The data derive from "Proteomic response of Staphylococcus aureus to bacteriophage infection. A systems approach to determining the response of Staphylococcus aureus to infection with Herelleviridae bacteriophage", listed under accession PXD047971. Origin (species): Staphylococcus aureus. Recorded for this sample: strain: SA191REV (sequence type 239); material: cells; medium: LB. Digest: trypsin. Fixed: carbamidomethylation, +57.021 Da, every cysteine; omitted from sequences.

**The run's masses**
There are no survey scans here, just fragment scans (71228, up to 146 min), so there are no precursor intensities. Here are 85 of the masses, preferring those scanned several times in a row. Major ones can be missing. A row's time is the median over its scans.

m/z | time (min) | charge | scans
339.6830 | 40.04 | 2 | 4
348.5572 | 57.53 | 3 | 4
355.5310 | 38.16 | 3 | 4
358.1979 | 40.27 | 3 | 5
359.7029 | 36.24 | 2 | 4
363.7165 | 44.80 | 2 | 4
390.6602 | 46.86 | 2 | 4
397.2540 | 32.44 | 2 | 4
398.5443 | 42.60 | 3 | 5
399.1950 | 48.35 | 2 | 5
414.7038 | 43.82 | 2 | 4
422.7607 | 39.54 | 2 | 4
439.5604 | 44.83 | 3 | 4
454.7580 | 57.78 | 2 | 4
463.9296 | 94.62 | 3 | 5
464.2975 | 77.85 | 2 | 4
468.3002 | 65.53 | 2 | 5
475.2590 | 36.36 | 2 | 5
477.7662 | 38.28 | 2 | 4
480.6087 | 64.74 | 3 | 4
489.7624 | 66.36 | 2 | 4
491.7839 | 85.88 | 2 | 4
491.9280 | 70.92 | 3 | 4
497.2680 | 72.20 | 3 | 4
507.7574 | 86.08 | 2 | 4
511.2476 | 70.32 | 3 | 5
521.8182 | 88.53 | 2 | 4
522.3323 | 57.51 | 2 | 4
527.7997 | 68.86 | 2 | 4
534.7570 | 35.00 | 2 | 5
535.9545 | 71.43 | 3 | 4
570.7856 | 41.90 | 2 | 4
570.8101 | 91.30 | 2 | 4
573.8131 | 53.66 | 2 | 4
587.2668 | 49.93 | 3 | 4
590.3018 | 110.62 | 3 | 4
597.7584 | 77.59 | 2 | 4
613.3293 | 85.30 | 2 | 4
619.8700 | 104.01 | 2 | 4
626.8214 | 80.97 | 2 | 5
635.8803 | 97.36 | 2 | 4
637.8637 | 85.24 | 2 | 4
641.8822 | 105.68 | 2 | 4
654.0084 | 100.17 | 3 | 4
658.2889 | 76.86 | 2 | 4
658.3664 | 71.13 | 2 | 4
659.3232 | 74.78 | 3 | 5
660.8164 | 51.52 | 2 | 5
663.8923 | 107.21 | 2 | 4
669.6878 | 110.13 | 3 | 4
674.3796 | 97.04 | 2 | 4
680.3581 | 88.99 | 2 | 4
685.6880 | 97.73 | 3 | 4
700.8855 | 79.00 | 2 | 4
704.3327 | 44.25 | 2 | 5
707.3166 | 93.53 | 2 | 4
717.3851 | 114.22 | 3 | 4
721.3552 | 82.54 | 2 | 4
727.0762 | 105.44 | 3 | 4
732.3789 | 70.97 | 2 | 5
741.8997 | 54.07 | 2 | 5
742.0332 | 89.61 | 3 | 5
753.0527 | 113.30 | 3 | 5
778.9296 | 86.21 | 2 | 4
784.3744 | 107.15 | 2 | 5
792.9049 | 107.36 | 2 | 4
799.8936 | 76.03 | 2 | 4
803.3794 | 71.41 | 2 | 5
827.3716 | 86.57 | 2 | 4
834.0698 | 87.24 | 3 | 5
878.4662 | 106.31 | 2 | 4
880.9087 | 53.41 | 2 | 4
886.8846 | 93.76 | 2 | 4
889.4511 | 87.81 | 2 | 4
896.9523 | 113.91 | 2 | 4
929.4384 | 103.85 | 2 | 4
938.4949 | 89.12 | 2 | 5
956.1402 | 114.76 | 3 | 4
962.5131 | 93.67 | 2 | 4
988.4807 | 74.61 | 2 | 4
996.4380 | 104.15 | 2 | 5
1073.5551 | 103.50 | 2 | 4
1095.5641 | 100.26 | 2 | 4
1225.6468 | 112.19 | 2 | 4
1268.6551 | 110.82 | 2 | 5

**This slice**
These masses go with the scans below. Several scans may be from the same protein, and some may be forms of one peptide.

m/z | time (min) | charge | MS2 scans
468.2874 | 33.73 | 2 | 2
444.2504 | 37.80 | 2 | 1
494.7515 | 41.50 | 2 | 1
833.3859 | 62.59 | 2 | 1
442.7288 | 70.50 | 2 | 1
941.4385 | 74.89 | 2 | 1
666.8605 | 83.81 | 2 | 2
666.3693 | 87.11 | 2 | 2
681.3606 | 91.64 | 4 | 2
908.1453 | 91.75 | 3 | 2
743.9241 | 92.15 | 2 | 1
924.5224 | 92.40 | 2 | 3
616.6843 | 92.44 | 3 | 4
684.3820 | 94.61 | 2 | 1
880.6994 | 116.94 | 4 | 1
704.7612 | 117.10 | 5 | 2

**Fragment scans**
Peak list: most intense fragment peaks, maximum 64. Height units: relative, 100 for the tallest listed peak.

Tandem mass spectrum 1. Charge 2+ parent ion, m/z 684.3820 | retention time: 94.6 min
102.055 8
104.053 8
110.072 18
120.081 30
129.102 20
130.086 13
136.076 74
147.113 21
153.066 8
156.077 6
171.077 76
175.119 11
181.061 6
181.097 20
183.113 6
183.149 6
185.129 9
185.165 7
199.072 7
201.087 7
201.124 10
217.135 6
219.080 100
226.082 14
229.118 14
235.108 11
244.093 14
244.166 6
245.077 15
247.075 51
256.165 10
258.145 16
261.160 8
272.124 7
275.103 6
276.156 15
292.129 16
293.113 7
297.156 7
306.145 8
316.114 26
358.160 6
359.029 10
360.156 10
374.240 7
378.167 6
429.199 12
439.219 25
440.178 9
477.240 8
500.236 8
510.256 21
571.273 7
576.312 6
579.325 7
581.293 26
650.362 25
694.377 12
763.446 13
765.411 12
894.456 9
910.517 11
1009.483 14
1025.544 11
Potential peptides:
- YQVYDVILAGVK	0.90
Source protein: Uncharacterized protein (ACR79_07360, A0A0D6H5I9)
Peak identities:
147.11: y1
374.24: y4
292.13: b2
129.10: y1-H2O
130.09: y1-NH3
275.10: b2-NH3
136.08: Imm-Y
Apparently also in the isolation window: DMLDEAIAAYEK [z=2] - b2 247.08, y2 276.16, b3 360.16, y3 439.22, y4 510.26, y5 581.29, y6 694.38, y7 765.41, y8 894.46, y9 1009.48

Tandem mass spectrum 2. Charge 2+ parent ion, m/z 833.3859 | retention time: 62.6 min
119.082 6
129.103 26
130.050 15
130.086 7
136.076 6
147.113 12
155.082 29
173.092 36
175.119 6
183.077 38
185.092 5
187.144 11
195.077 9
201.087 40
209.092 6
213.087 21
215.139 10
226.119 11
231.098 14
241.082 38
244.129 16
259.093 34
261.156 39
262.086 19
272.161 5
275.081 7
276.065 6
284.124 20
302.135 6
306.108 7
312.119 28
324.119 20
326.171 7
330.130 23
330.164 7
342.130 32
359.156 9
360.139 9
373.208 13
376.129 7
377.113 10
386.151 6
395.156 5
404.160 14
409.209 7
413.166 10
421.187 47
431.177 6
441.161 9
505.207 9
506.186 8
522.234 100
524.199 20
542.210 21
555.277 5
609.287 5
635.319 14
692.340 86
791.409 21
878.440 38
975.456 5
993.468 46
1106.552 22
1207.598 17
Potential peptides:
- EAEETLDSVGITCNK	0.99
Source protein: Serine hydroxymethyltransferase (glyA, P66803)
Peak identities:
147.11: y1
261.16: y2
421.19: y3
522.23: y4
635.32: y5
692.34: y6
791.41: y7
878.44: y8
993.47: y9
1106.55: y10
1207.60: y11
201.09: b2
330.13: b3
129.10: y1-H2O
130.09: y1-NH3
244.13: y2-NH3
404.16: y3-NH3
505.21: y4-NH3
975.46: y9-H2O
183.08: b2-H2O
312.12: b3-H2O
441.16: b4-H2O
542.21: b5-H2O
173.09: a2
302.14: a3
187.14: internal TL-CO
213.09: internal ET-H2O
215.14: internal TL
231.10: internal ET
241.08: internal EE-H2O
259.09: internal EE
262.09: internal TC
272.16: internal GIT
275.08: internal CN
330.16: internal TLD
342.13: internal EET-H2O
359.16: internal DSVG
360.14: internal EET
376.13: internal TCN
431.18: internal AEET

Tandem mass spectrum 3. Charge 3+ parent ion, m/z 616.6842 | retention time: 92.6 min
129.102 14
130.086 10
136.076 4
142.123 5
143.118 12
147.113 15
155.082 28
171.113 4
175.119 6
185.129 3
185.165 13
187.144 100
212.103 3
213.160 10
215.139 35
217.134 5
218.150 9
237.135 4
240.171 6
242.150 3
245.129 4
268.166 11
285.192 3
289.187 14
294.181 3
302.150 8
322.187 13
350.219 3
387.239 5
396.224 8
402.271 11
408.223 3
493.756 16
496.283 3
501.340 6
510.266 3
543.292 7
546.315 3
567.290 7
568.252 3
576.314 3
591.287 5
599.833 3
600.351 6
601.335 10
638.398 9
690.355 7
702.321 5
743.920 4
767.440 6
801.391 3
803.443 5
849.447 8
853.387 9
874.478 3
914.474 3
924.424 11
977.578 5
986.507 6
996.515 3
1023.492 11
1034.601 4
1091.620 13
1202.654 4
Potential peptides:
- TIFPGIQGGPLEHVIAAK	0.99
Source protein: Serine hydroxymethyltransferase (glyA, P66803)
Peak identities:
147.11: y1
218.15: y2
289.19: y3
402.27: y4
501.34: y5
638.40: y6
767.44: y7
977.58: y9
1034.60: y10
1091.62: y11
546.32: y11^2+
743.92: y15^2+
496.28: y15^3+
215.14: b2
129.10: y1-H2O
130.09: y1-NH3
1202.65: y12-NH3
601.34: y12-H2O^2+
187.14: a2
143.12: internal GI-CO
155.08: internal PG
171.11: internal GI
185.13: internal IA
185.17: internal VI-CO
212.10: internal GGP
213.16: internal VI
217.13: internal FP-CO
237.14: internal HV
242.15: internal IQ
245.13: internal FP
268.17: internal PGI
302.15: internal FPG
350.22: internal HVI
396.22: internal PGIQ
510.27: internal PGIQGG
576.31: internal PLEHV

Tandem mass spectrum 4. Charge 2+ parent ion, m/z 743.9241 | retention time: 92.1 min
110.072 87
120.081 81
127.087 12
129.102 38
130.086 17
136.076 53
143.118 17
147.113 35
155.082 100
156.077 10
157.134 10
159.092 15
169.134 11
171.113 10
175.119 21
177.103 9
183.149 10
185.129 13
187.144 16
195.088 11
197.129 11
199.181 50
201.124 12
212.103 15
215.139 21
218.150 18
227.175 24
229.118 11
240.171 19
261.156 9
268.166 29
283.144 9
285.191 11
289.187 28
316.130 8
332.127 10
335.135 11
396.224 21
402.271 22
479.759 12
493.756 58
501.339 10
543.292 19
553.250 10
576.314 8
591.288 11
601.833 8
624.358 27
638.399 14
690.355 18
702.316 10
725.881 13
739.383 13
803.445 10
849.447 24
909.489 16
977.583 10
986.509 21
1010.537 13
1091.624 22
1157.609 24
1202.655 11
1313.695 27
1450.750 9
Relative to scan 3, this peptide measures about 361.20 Da lighter. Shared peaks include scan 3's y1, y2, y3, y4, y5, y6, y9 and y11.
Potential peptides:
- PGIQGGPLEHVIAAK	0.99
Source protein: Serine hydroxymethyltransferase (glyA, P66803)
Peak identities:
147.11: y1
218.15: y2
289.19: y3
402.27: y4
501.34: y5
638.40: y6
977.58: y9
1091.62: y11
155.08: b2
268.17: b3
396.22: b4
849.45: b9
986.51: b10
493.76: b10^2+
543.29: b11^2+
129.10: y1-H2O
130.09: y1-NH3
201.12: y2-NH3
1202.66: y12-NH3
601.83: y12-NH3^2+
127.09: a2
240.17: a3
143.12: internal GI-CO
157.13: internal IA-CO
171.11: internal GI
185.13: internal IA
212.10: internal GGP
576.31: internal PLEHV
110.07: Imm-H

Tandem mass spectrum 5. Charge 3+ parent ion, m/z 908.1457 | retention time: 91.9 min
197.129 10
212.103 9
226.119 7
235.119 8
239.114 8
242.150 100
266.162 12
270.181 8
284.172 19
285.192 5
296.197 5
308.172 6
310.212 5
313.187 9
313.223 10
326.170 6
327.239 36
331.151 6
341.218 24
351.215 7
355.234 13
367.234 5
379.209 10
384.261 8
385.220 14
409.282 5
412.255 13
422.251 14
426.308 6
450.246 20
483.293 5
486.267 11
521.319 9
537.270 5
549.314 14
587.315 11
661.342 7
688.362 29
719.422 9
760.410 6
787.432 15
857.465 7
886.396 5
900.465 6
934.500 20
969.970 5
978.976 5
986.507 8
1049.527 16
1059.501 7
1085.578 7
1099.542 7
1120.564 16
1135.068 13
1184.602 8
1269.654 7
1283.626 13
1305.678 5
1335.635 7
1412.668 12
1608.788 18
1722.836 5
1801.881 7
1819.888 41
Potential peptides:
- IAGLVAAGLHPNPVEYADFVTTTTHK	0.99
Source protein: Serine hydroxymethyltransferase (glyA, P66803)
Peak identities:
284.17: y2
385.22: y3
486.27: y4
587.32: y5
688.36: y6
787.43: y7
934.50: y8
1049.53: y9
1120.56: y10
1283.63: y11
1412.67: y12
1608.79: y14
1722.84: y15
1819.89: y16
978.98: y17^2+
1099.54: y20^2+
1135.07: y21^2+
1184.60: y22^2+
1269.65: y24^2+
242.15: b3
355.23: b4
266.16: y2-H2O
1801.88: y16-H2O
969.97: y17-H2O^2+
549.31: b12-NH3^2+
327.24: a4
197.13: internal PV
212.10: internal PN
235.12: internal HP
239.11: internal TH
270.18: internal GLV
308.17: internal GLH
313.19: internal AAGL
326.17: internal PVE
341.22: internal AGLV
379.21: internal AGLH
537.27: internal PNPVE

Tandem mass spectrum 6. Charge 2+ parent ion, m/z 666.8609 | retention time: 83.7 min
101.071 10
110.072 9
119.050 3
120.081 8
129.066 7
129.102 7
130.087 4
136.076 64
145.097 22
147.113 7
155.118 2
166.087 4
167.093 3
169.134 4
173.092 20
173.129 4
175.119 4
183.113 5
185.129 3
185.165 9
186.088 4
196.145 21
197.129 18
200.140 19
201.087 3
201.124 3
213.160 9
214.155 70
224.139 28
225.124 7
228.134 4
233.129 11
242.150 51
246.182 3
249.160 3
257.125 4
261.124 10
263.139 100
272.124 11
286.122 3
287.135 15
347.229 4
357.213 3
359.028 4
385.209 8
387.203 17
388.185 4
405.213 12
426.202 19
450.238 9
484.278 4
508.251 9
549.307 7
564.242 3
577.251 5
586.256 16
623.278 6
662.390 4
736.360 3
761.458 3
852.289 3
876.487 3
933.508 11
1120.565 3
Potential peptides:
- VLAEALIN[+0.9840]EGFR	0.55
Source protein: Serine hydroxymethyltransferase (glyA, P66803), if the peptide is right
Peak identities:
175.12: y1
508.25: y4
623.28: y5
736.36: y6
1120.57: y10
213.16: b2
484.28: b5
185.17: a2
120.08: Imm-F

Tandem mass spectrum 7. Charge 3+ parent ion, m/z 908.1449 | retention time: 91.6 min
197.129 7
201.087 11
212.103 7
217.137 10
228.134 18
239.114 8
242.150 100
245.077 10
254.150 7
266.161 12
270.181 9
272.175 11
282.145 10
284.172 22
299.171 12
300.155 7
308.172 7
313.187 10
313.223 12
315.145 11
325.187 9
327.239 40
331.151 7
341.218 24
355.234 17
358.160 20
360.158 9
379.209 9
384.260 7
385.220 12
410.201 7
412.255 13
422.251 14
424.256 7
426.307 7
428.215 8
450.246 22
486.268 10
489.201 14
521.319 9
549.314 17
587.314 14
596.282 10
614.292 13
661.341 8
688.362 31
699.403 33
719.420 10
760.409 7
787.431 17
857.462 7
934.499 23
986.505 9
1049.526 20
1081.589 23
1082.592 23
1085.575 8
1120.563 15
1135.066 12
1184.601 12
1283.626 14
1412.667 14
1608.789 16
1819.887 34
Same precursor as scan 5 and at about the same time. Recurring here: that scan's y9, y10, y11, y12, y14, y16, y21^2+ and y22^2+.
Potential peptides:
- IAGLVAAGLHPNPVEYADFVTTTTHK	0.99
Source protein: Serine hydroxymethyltransferase (glyA, P66803)
Peak identities:
284.17: y2
385.22: y3
486.27: y4
587.31: y5
688.36: y6
787.43: y7
934.50: y8
1049.53: y9
1120.56: y10
1283.63: y11
1412.67: y12
1608.79: y14
1819.89: y16
1135.07: y21^2+
1184.60: y22^2+
242.15: b3
355.23: b4
266.16: y2-H2O
549.31: b12-NH3^2+
327.24: a4
197.13: internal PV
212.10: internal PN
239.11: internal TH
270.18: internal GLV
299.17: internal VAAG
308.17: internal GLH
313.19: internal AAGL
341.22: internal AGLV
379.21: internal AGLH

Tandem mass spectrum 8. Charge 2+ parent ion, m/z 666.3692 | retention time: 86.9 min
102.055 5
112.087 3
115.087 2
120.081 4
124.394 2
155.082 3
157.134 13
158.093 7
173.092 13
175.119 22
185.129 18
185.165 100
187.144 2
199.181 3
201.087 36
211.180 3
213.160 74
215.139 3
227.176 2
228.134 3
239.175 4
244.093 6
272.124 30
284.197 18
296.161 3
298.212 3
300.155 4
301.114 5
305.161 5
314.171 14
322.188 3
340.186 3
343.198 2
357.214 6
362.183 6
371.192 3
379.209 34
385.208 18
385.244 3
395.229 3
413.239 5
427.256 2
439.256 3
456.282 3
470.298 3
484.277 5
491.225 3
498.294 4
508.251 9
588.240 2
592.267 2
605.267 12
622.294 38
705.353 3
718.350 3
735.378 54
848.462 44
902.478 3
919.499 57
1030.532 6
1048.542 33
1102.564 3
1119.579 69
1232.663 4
Potential peptides:
- VLAEALINEGFR	0.99
Source protein: Serine hydroxymethyltransferase (glyA, P66803)
Peak identities:
175.12: y1
322.19: y2
379.21: y3
508.25: y4
622.29: y5
735.38: y6
848.46: y7
919.50: y8
1048.54: y9
1119.58: y10
1232.66: y11
213.16: b2
284.20: b3
413.24: b4
484.28: b5
158.09: y1-NH3
305.16: y2-NH3
362.18: y3-NH3
491.23: y4-NH3
605.27: y5-NH3
718.35: y6-NH3
902.48: y8-NH3
1030.53: y9-H2O
395.23: b4-H2O
185.17: a2
385.24: a4
456.28: a5
157.13: internal LA-CO
173.09: internal AE-CO
185.13: internal LA
199.18: internal LI-CO
201.09: internal AE
227.18: internal LI
228.13: internal IN
244.09: internal NE
272.12: internal AEA
296.16: internal LAE-H2O
298.21: internal ALI
301.11: internal NEG
314.17: internal LAE
385.21: internal LAEA
427.26: internal EALI
102.06: Imm-E
112.09: Imm-R-NH3
120.08: Imm-F

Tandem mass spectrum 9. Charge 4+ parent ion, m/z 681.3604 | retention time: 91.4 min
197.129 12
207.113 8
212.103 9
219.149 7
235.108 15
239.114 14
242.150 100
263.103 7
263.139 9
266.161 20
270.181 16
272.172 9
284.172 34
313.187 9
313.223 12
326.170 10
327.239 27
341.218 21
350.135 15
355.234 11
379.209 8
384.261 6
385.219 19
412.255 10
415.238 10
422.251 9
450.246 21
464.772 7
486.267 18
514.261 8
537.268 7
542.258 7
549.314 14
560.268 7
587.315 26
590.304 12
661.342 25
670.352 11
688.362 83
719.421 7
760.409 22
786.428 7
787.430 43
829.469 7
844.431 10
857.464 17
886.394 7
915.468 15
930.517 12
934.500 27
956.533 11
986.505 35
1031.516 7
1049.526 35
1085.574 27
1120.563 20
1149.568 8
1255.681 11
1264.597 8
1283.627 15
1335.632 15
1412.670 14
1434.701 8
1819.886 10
The same neutral mass as scan 7, at another charge and at about the same time. Recurring here: that scan's y6, y7, y8, y9, y10, y11, y12 and y16.
Potential peptides:
- IAGLVAAGLHPNPVEYADFVTTTTHK	0.99
Source protein: Serine hydroxymethyltransferase (glyA, P66803)
Peak identities:
284.17: y2
385.22: y3
486.27: y4
587.32: y5
688.36: y6
787.43: y7
934.50: y8
1049.53: y9
1120.56: y10
1283.63: y11
1412.67: y12
1819.89: y16
242.15: b3
355.23: b4
266.16: y2-H2O
670.35: y6-H2O
1031.52: y9-H2O
549.31: b12-NH3^2+
327.24: a4
197.13: internal PV
207.11: internal YA-CO
212.10: internal PN
235.11: internal YA
239.11: internal TH
263.10: internal DF
270.18: internal GLV
313.19: internal AAGL
326.17: internal PVE
341.22: internal AGLV
350.14: internal YAD
379.21: internal AGLH
537.27: internal PNPVE
560.27: internal PVEYA

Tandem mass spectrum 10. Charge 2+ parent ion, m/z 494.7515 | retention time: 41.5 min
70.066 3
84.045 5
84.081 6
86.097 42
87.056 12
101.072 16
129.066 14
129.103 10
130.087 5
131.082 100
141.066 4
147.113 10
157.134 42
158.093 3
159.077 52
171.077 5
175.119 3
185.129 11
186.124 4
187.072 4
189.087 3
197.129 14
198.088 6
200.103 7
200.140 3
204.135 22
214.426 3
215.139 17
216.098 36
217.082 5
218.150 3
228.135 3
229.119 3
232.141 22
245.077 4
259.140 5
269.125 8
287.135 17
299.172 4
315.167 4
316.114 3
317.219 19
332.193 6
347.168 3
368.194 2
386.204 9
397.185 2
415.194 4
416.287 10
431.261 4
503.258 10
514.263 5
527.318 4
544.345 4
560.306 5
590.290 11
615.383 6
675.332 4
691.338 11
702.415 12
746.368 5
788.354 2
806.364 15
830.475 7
Potential peptides:
- EIADEVNAK	0.90
Source protein: Serine hydroxymethyltransferase (glyA, P66803)
Peak identities:
147.11: y1
218.15: y2
332.19: y3
431.26: y4
560.31: y5
675.33: y6
746.37: y7
129.10: y1-H2O
130.09: y1-NH3
200.14: y2-H2O
315.17: y3-NH3
215.14: a2
84.05: Imm-E-H2O
84.08: Imm-K-NH3
86.10: Imm-L/I
87.06: Imm-N
Apparently also in the isolation window: SAGASAQVLGK [z=2] - b2 159.08, y2 204.14, b3 216.10, b4 287.14, y3 317.22, y4 416.29, y5 544.35, y6 615.38, y7 702.42, y9 830.48

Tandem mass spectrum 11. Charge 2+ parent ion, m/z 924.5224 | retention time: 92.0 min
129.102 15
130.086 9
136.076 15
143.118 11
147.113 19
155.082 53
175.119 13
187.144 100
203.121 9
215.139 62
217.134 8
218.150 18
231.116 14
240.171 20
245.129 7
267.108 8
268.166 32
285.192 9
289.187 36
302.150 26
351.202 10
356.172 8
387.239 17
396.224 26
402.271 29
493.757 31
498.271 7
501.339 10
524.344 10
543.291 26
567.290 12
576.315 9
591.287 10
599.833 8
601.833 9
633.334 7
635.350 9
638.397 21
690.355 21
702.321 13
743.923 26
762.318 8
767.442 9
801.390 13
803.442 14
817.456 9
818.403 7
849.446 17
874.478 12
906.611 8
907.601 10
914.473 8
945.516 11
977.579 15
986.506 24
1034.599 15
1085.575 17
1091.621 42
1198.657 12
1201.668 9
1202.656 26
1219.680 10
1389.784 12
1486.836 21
Same neutral mass as scan 3, in a different charge state. The peaks in common include scan 3's y4, y5, y6, y7, y9, y10, y11 and y15^2+.
Potential peptides:
- TIFPGIQGGPLEHVIAAK	0.99
Source protein: Serine hydroxymethyltransferase (glyA, P66803)
Peak identities:
147.11: y1
218.15: y2
289.19: y3
402.27: y4
501.34: y5
638.40: y6
767.44: y7
977.58: y9
1034.60: y10
1091.62: y11
1219.68: y12
1389.78: y14
1486.84: y15
743.92: y15^2+
817.46: y16^2+
215.14: b2
129.10: y1-H2O
130.09: y1-NH3
1201.67: y12-H2O
1202.66: y12-NH3
601.83: y12-NH3^2+
498.27: b5-H2O
187.14: a2
155.08: internal PG
217.13: internal FP-CO
245.13: internal FP
267.11: internal EH
268.17: internal PGI
302.15: internal FPG
396.22: internal PGIQ
576.32: internal PLEHV

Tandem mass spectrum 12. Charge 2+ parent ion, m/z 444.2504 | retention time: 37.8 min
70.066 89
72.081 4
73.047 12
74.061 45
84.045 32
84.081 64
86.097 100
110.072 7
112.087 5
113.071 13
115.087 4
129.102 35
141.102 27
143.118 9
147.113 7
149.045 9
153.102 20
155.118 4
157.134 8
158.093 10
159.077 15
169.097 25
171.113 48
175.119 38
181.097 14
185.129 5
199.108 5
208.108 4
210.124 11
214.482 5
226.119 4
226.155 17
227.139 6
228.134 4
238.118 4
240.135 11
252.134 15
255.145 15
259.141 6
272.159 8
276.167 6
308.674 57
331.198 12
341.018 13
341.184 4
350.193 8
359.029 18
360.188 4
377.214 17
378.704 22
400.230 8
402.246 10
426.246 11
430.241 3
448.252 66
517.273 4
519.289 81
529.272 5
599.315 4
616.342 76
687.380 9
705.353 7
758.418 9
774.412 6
Potential peptides:
- LGTPAATTR	0.99
Source protein: Serine hydroxymethyltransferase (glyA, P66803)
Peak identities:
175.12: y1
276.17: y2
377.21: y3
448.25: y4
519.29: y5
616.34: y6
308.67: y6^2+
774.41: y8
171.11: b2
272.16: b3
158.09: y1-NH3
259.14: y2-NH3
360.19: y3-NH3
430.24: y4-H2O
599.32: y6-NH3
350.19: y7-H2O^2+
378.70: y8-H2O^2+
153.10: b2-H2O
143.12: a2
141.10: internal PA-CO
159.08: internal GT
169.10: internal PA
181.10: internal TP-H2O
199.11: internal TP
240.14: internal PAA
341.18: internal TPAA
70.07: Imm-P
74.06: Imm-T
86.10: Imm-L/I
112.09: Imm-R-NH3

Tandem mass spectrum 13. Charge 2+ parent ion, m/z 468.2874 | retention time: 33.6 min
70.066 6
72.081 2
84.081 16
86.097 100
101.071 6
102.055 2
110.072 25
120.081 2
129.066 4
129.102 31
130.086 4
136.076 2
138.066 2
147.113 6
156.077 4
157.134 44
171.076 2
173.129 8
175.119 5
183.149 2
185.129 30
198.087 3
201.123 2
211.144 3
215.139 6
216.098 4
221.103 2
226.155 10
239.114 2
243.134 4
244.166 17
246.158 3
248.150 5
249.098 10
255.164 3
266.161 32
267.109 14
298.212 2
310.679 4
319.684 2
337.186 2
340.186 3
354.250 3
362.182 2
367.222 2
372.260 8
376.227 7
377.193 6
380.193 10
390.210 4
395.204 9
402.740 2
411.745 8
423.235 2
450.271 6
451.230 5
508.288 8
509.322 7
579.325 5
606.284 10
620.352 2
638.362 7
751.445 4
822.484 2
Potential peptides:
- LALEHKPK	0.99
Source protein: Serine hydroxymethyltransferase (glyA, P66803)
Peak identities:
147.11: y1
244.17: y2
372.26: y3
509.32: y4
255.16: y4^2+
638.36: y5
319.68: y5^2+
751.45: y6
376.23: y6^2+
822.48: y7
411.75: y7^2+
185.13: b2
298.21: b3
129.10: y1-H2O
130.09: y1-NH3
226.16: y2-H2O
354.25: y3-H2O
620.35: y5-H2O
310.68: y5-H2O^2+
367.22: y6-H2O^2+
402.74: y7-H2O^2+
157.13: a2
215.14: internal LE-CO
239.11: internal EH-CO
243.13: internal LE
249.10: internal EH-H2O
266.16: internal HK
267.11: internal EH
362.18: internal LEH-H2O
377.19: internal EHK-H2O
380.19: internal LEH
395.20: internal EHK
451.23: internal ALEH
508.29: internal LEHK
70.07: Imm-P
84.08: Imm-K-NH3
86.10: Imm-L/I
102.06: Imm-E
110.07: Imm-H

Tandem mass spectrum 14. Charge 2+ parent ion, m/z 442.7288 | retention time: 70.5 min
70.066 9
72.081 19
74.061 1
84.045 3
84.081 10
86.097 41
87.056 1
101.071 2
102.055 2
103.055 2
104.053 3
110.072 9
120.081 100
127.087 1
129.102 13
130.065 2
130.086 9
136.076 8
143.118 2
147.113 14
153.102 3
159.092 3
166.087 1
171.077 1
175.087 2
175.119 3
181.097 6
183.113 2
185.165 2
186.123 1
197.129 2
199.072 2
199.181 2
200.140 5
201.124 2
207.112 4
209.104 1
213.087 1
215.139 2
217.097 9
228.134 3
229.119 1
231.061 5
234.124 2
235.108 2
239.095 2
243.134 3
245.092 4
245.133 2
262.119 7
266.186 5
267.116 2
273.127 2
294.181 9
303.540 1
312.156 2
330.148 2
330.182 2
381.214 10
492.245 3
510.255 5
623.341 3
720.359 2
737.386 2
Potential peptides:
- FNIESFK	0.99
Source protein: Uncharacterized protein (ACR79_07360, A0A0D6H5I9)
Peak identities:
147.11: y1
294.18: y2
381.21: y3
510.26: y4
623.34: y5
737.39: y6
262.12: b2
129.10: y1-H2O
130.09: y1-NH3
492.25: y4-H2O
720.36: y6-NH3
245.09: b2-NH3
234.12: a2
200.14: internal NI-CO
207.11: internal SF-CO
215.14: internal IE-CO
217.10: internal SF-H2O
228.13: internal NI
235.11: internal SF
243.13: internal IE
84.05: Imm-E-H2O
84.08: Imm-K-NH3
86.10: Imm-L/I
87.06: Imm-N
102.06: Imm-E
120.08: Imm-F

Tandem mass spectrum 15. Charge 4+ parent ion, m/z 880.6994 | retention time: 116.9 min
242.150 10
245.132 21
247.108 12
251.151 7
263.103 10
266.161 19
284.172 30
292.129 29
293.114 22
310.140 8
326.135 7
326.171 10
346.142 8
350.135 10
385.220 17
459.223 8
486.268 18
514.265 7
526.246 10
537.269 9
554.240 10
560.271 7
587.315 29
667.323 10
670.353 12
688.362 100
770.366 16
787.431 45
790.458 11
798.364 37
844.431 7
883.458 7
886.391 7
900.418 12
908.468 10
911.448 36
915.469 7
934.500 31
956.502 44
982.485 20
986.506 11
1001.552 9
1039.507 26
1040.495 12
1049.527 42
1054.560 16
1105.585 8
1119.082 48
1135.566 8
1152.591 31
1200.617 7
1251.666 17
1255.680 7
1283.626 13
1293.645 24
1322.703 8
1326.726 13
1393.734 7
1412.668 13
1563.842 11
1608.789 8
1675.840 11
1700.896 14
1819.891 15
Against scan 5, this peptide measures about 797.35 Da heavier. Shared peaks include scan 5's y6, y7, y8, y9, y11, y12, y14 and y16. Shifted by that mass: scan 5's b3 to 1039.51 (b10 here), b4 to 1152.59 (b11 here).
Potential peptides:
- LMVDMAHIAGLVAAGLHPNPVEYADFVTTTTHK	0.99
Source protein: Serine hydroxymethyltransferase (glyA, P66803)
Peak identities:
284.17: y2
385.22: y3
486.27: y4
587.32: y5
688.36: y6
787.43: y7
934.50: y8
1049.53: y9
1283.63: y11
1412.67: y12
1608.79: y14
1819.89: y16
245.13: b2
459.22: b4
798.36: b7
911.45: b8
982.49: b9
1039.51: b10
1152.59: b11
1251.67: b12
1322.70: b13
1393.73: b14
1563.84: b16
1700.90: b17
956.50: b19^2+
670.35: b20^3+
1054.56: b21^2+
1119.08: b22^2+
1200.62: b23^2+
1293.65: b25^2+
266.16: y2-H2O
770.37: a7
883.46: a8
242.15: internal IAG
251.15: internal HI
263.10: internal DF
293.11: internal EY
326.17: internal PVE
346.14: internal MVD
350.14: internal YAD
537.27: internal PNPVE
560.27: internal PVEYA

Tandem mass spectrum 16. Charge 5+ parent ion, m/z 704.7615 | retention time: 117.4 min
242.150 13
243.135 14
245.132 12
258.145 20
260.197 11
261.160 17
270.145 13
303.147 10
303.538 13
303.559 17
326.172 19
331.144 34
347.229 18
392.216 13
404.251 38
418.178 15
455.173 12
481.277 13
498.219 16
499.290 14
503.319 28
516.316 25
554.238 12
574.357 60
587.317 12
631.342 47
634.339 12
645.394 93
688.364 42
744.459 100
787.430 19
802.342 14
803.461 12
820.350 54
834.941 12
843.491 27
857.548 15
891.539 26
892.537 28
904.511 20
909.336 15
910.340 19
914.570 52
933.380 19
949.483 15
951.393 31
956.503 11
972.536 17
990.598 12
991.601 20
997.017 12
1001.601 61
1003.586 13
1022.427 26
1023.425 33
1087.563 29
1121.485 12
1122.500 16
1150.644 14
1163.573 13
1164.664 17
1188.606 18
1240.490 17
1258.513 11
The same neutral mass as scan 15, in a different charge state and at about the same time. Shared peaks include scan 15's b2, b19^2+, y5, y6 and y7.
Potential peptides:
- LMVDMAHIAGLVAAGLHPNPVEYADFVTTTTHK	0.60
Source protein: Serine hydroxymethyltransferase (glyA, P66803), if the peptide is right
Peak identities:
587.32: y5
688.36: y6
787.43: y7
245.13: b2
956.50: b19^2+

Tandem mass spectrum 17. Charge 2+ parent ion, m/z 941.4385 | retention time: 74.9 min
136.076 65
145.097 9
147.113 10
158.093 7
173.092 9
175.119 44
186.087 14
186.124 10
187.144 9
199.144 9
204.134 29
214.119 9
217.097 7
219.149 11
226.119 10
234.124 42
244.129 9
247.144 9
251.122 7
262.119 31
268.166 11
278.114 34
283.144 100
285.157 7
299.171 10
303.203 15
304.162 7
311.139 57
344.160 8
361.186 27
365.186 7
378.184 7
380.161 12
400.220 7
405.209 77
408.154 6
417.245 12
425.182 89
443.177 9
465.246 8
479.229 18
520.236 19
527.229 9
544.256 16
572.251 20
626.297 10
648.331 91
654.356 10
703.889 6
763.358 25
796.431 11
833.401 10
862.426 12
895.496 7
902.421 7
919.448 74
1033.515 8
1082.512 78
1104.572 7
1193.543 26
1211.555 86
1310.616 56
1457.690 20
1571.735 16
Potential peptides:
- FYNFVEYGVDKDTER	0.99
Source protein: Serine hydroxymethyltransferase (glyA, P66803)
Peak identities:
175.12: y1
304.16: y2
405.21: y3
520.24: y4
648.33: y5
763.36: y6
862.43: y7
919.45: y8
1082.51: y9
1211.56: y10
1310.62: y11
1457.69: y12
1571.74: y13
311.14: b2
425.18: b3
572.25: b4
158.09: y1-NH3
902.42: y8-NH3
1193.54: y10-H2O
408.15: b3-NH3
283.14: a2
544.26: a4
219.15: internal FV-CO
234.12: internal NF-CO
244.13: internal DK
247.14: internal FV
262.12: internal NF
278.11: internal YN
361.19: internal NFV
400.22: internal GVDK
136.08: Imm-Y

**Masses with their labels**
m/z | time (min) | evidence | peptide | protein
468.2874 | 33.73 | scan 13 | LALEHKPK | glyA
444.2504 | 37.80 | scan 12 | LGTPAATTR | glyA
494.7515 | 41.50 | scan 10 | EIADEVNAK | glyA
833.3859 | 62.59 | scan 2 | EAEETLDSVGITCNK | glyA
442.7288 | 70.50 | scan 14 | FNIESFK | Uncharacterized protein (A0A0D6H5I9)
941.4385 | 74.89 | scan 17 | FYNFVEYGVDKDTER | glyA
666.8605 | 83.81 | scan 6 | VLAEALIN[+0.9840]EGFR (uncertain) | glyA, if the peptide is right
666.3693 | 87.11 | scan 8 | VLAEALINEGFR | glyA
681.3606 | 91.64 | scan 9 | IAGLVAAGLHPNPVEYADFVTTTTHK | glyA
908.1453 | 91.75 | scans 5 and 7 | IAGLVAAGLHPNPVEYADFVTTTTHK | glyA
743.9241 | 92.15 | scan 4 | PGIQGGPLEHVIAAK | glyA
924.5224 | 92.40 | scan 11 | TIFPGIQGGPLEHVIAAK | glyA
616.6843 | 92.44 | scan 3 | TIFPGIQGGPLEHVIAAK | glyA
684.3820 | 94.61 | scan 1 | YQVYDVILAGVK | Uncharacterized protein (A0A0D6H5I9)
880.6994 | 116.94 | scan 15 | LMVDMAHIAGLVAAGLHPNPVEYADFVTTTTHK | glyA
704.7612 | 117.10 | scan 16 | LMVDMAHIAGLVAAGLHPNPVEYADFVTTTTHK (uncertain) | glyA, if the peptide is right

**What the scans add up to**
- Scans 1 and 14: 2 peptides of Uncharacterized protein (ACR79_07360, A0A0D6H5I9). These scans cover residues 185-191 and 252-263 of its 263 residues.
- Scans 2, 3, 4, 5, 7, 8, 9, 10, 11, 12, 13, 15 and 17: 10 peptides of Serine hydroxymethyltransferase (glyA, P66803). These scans cover residues 135-149, 158-165, 185-226, 249-266, 291-302, 327-341 and 359-367 of its 412 residues. Scans 6 and 16 may belong here too.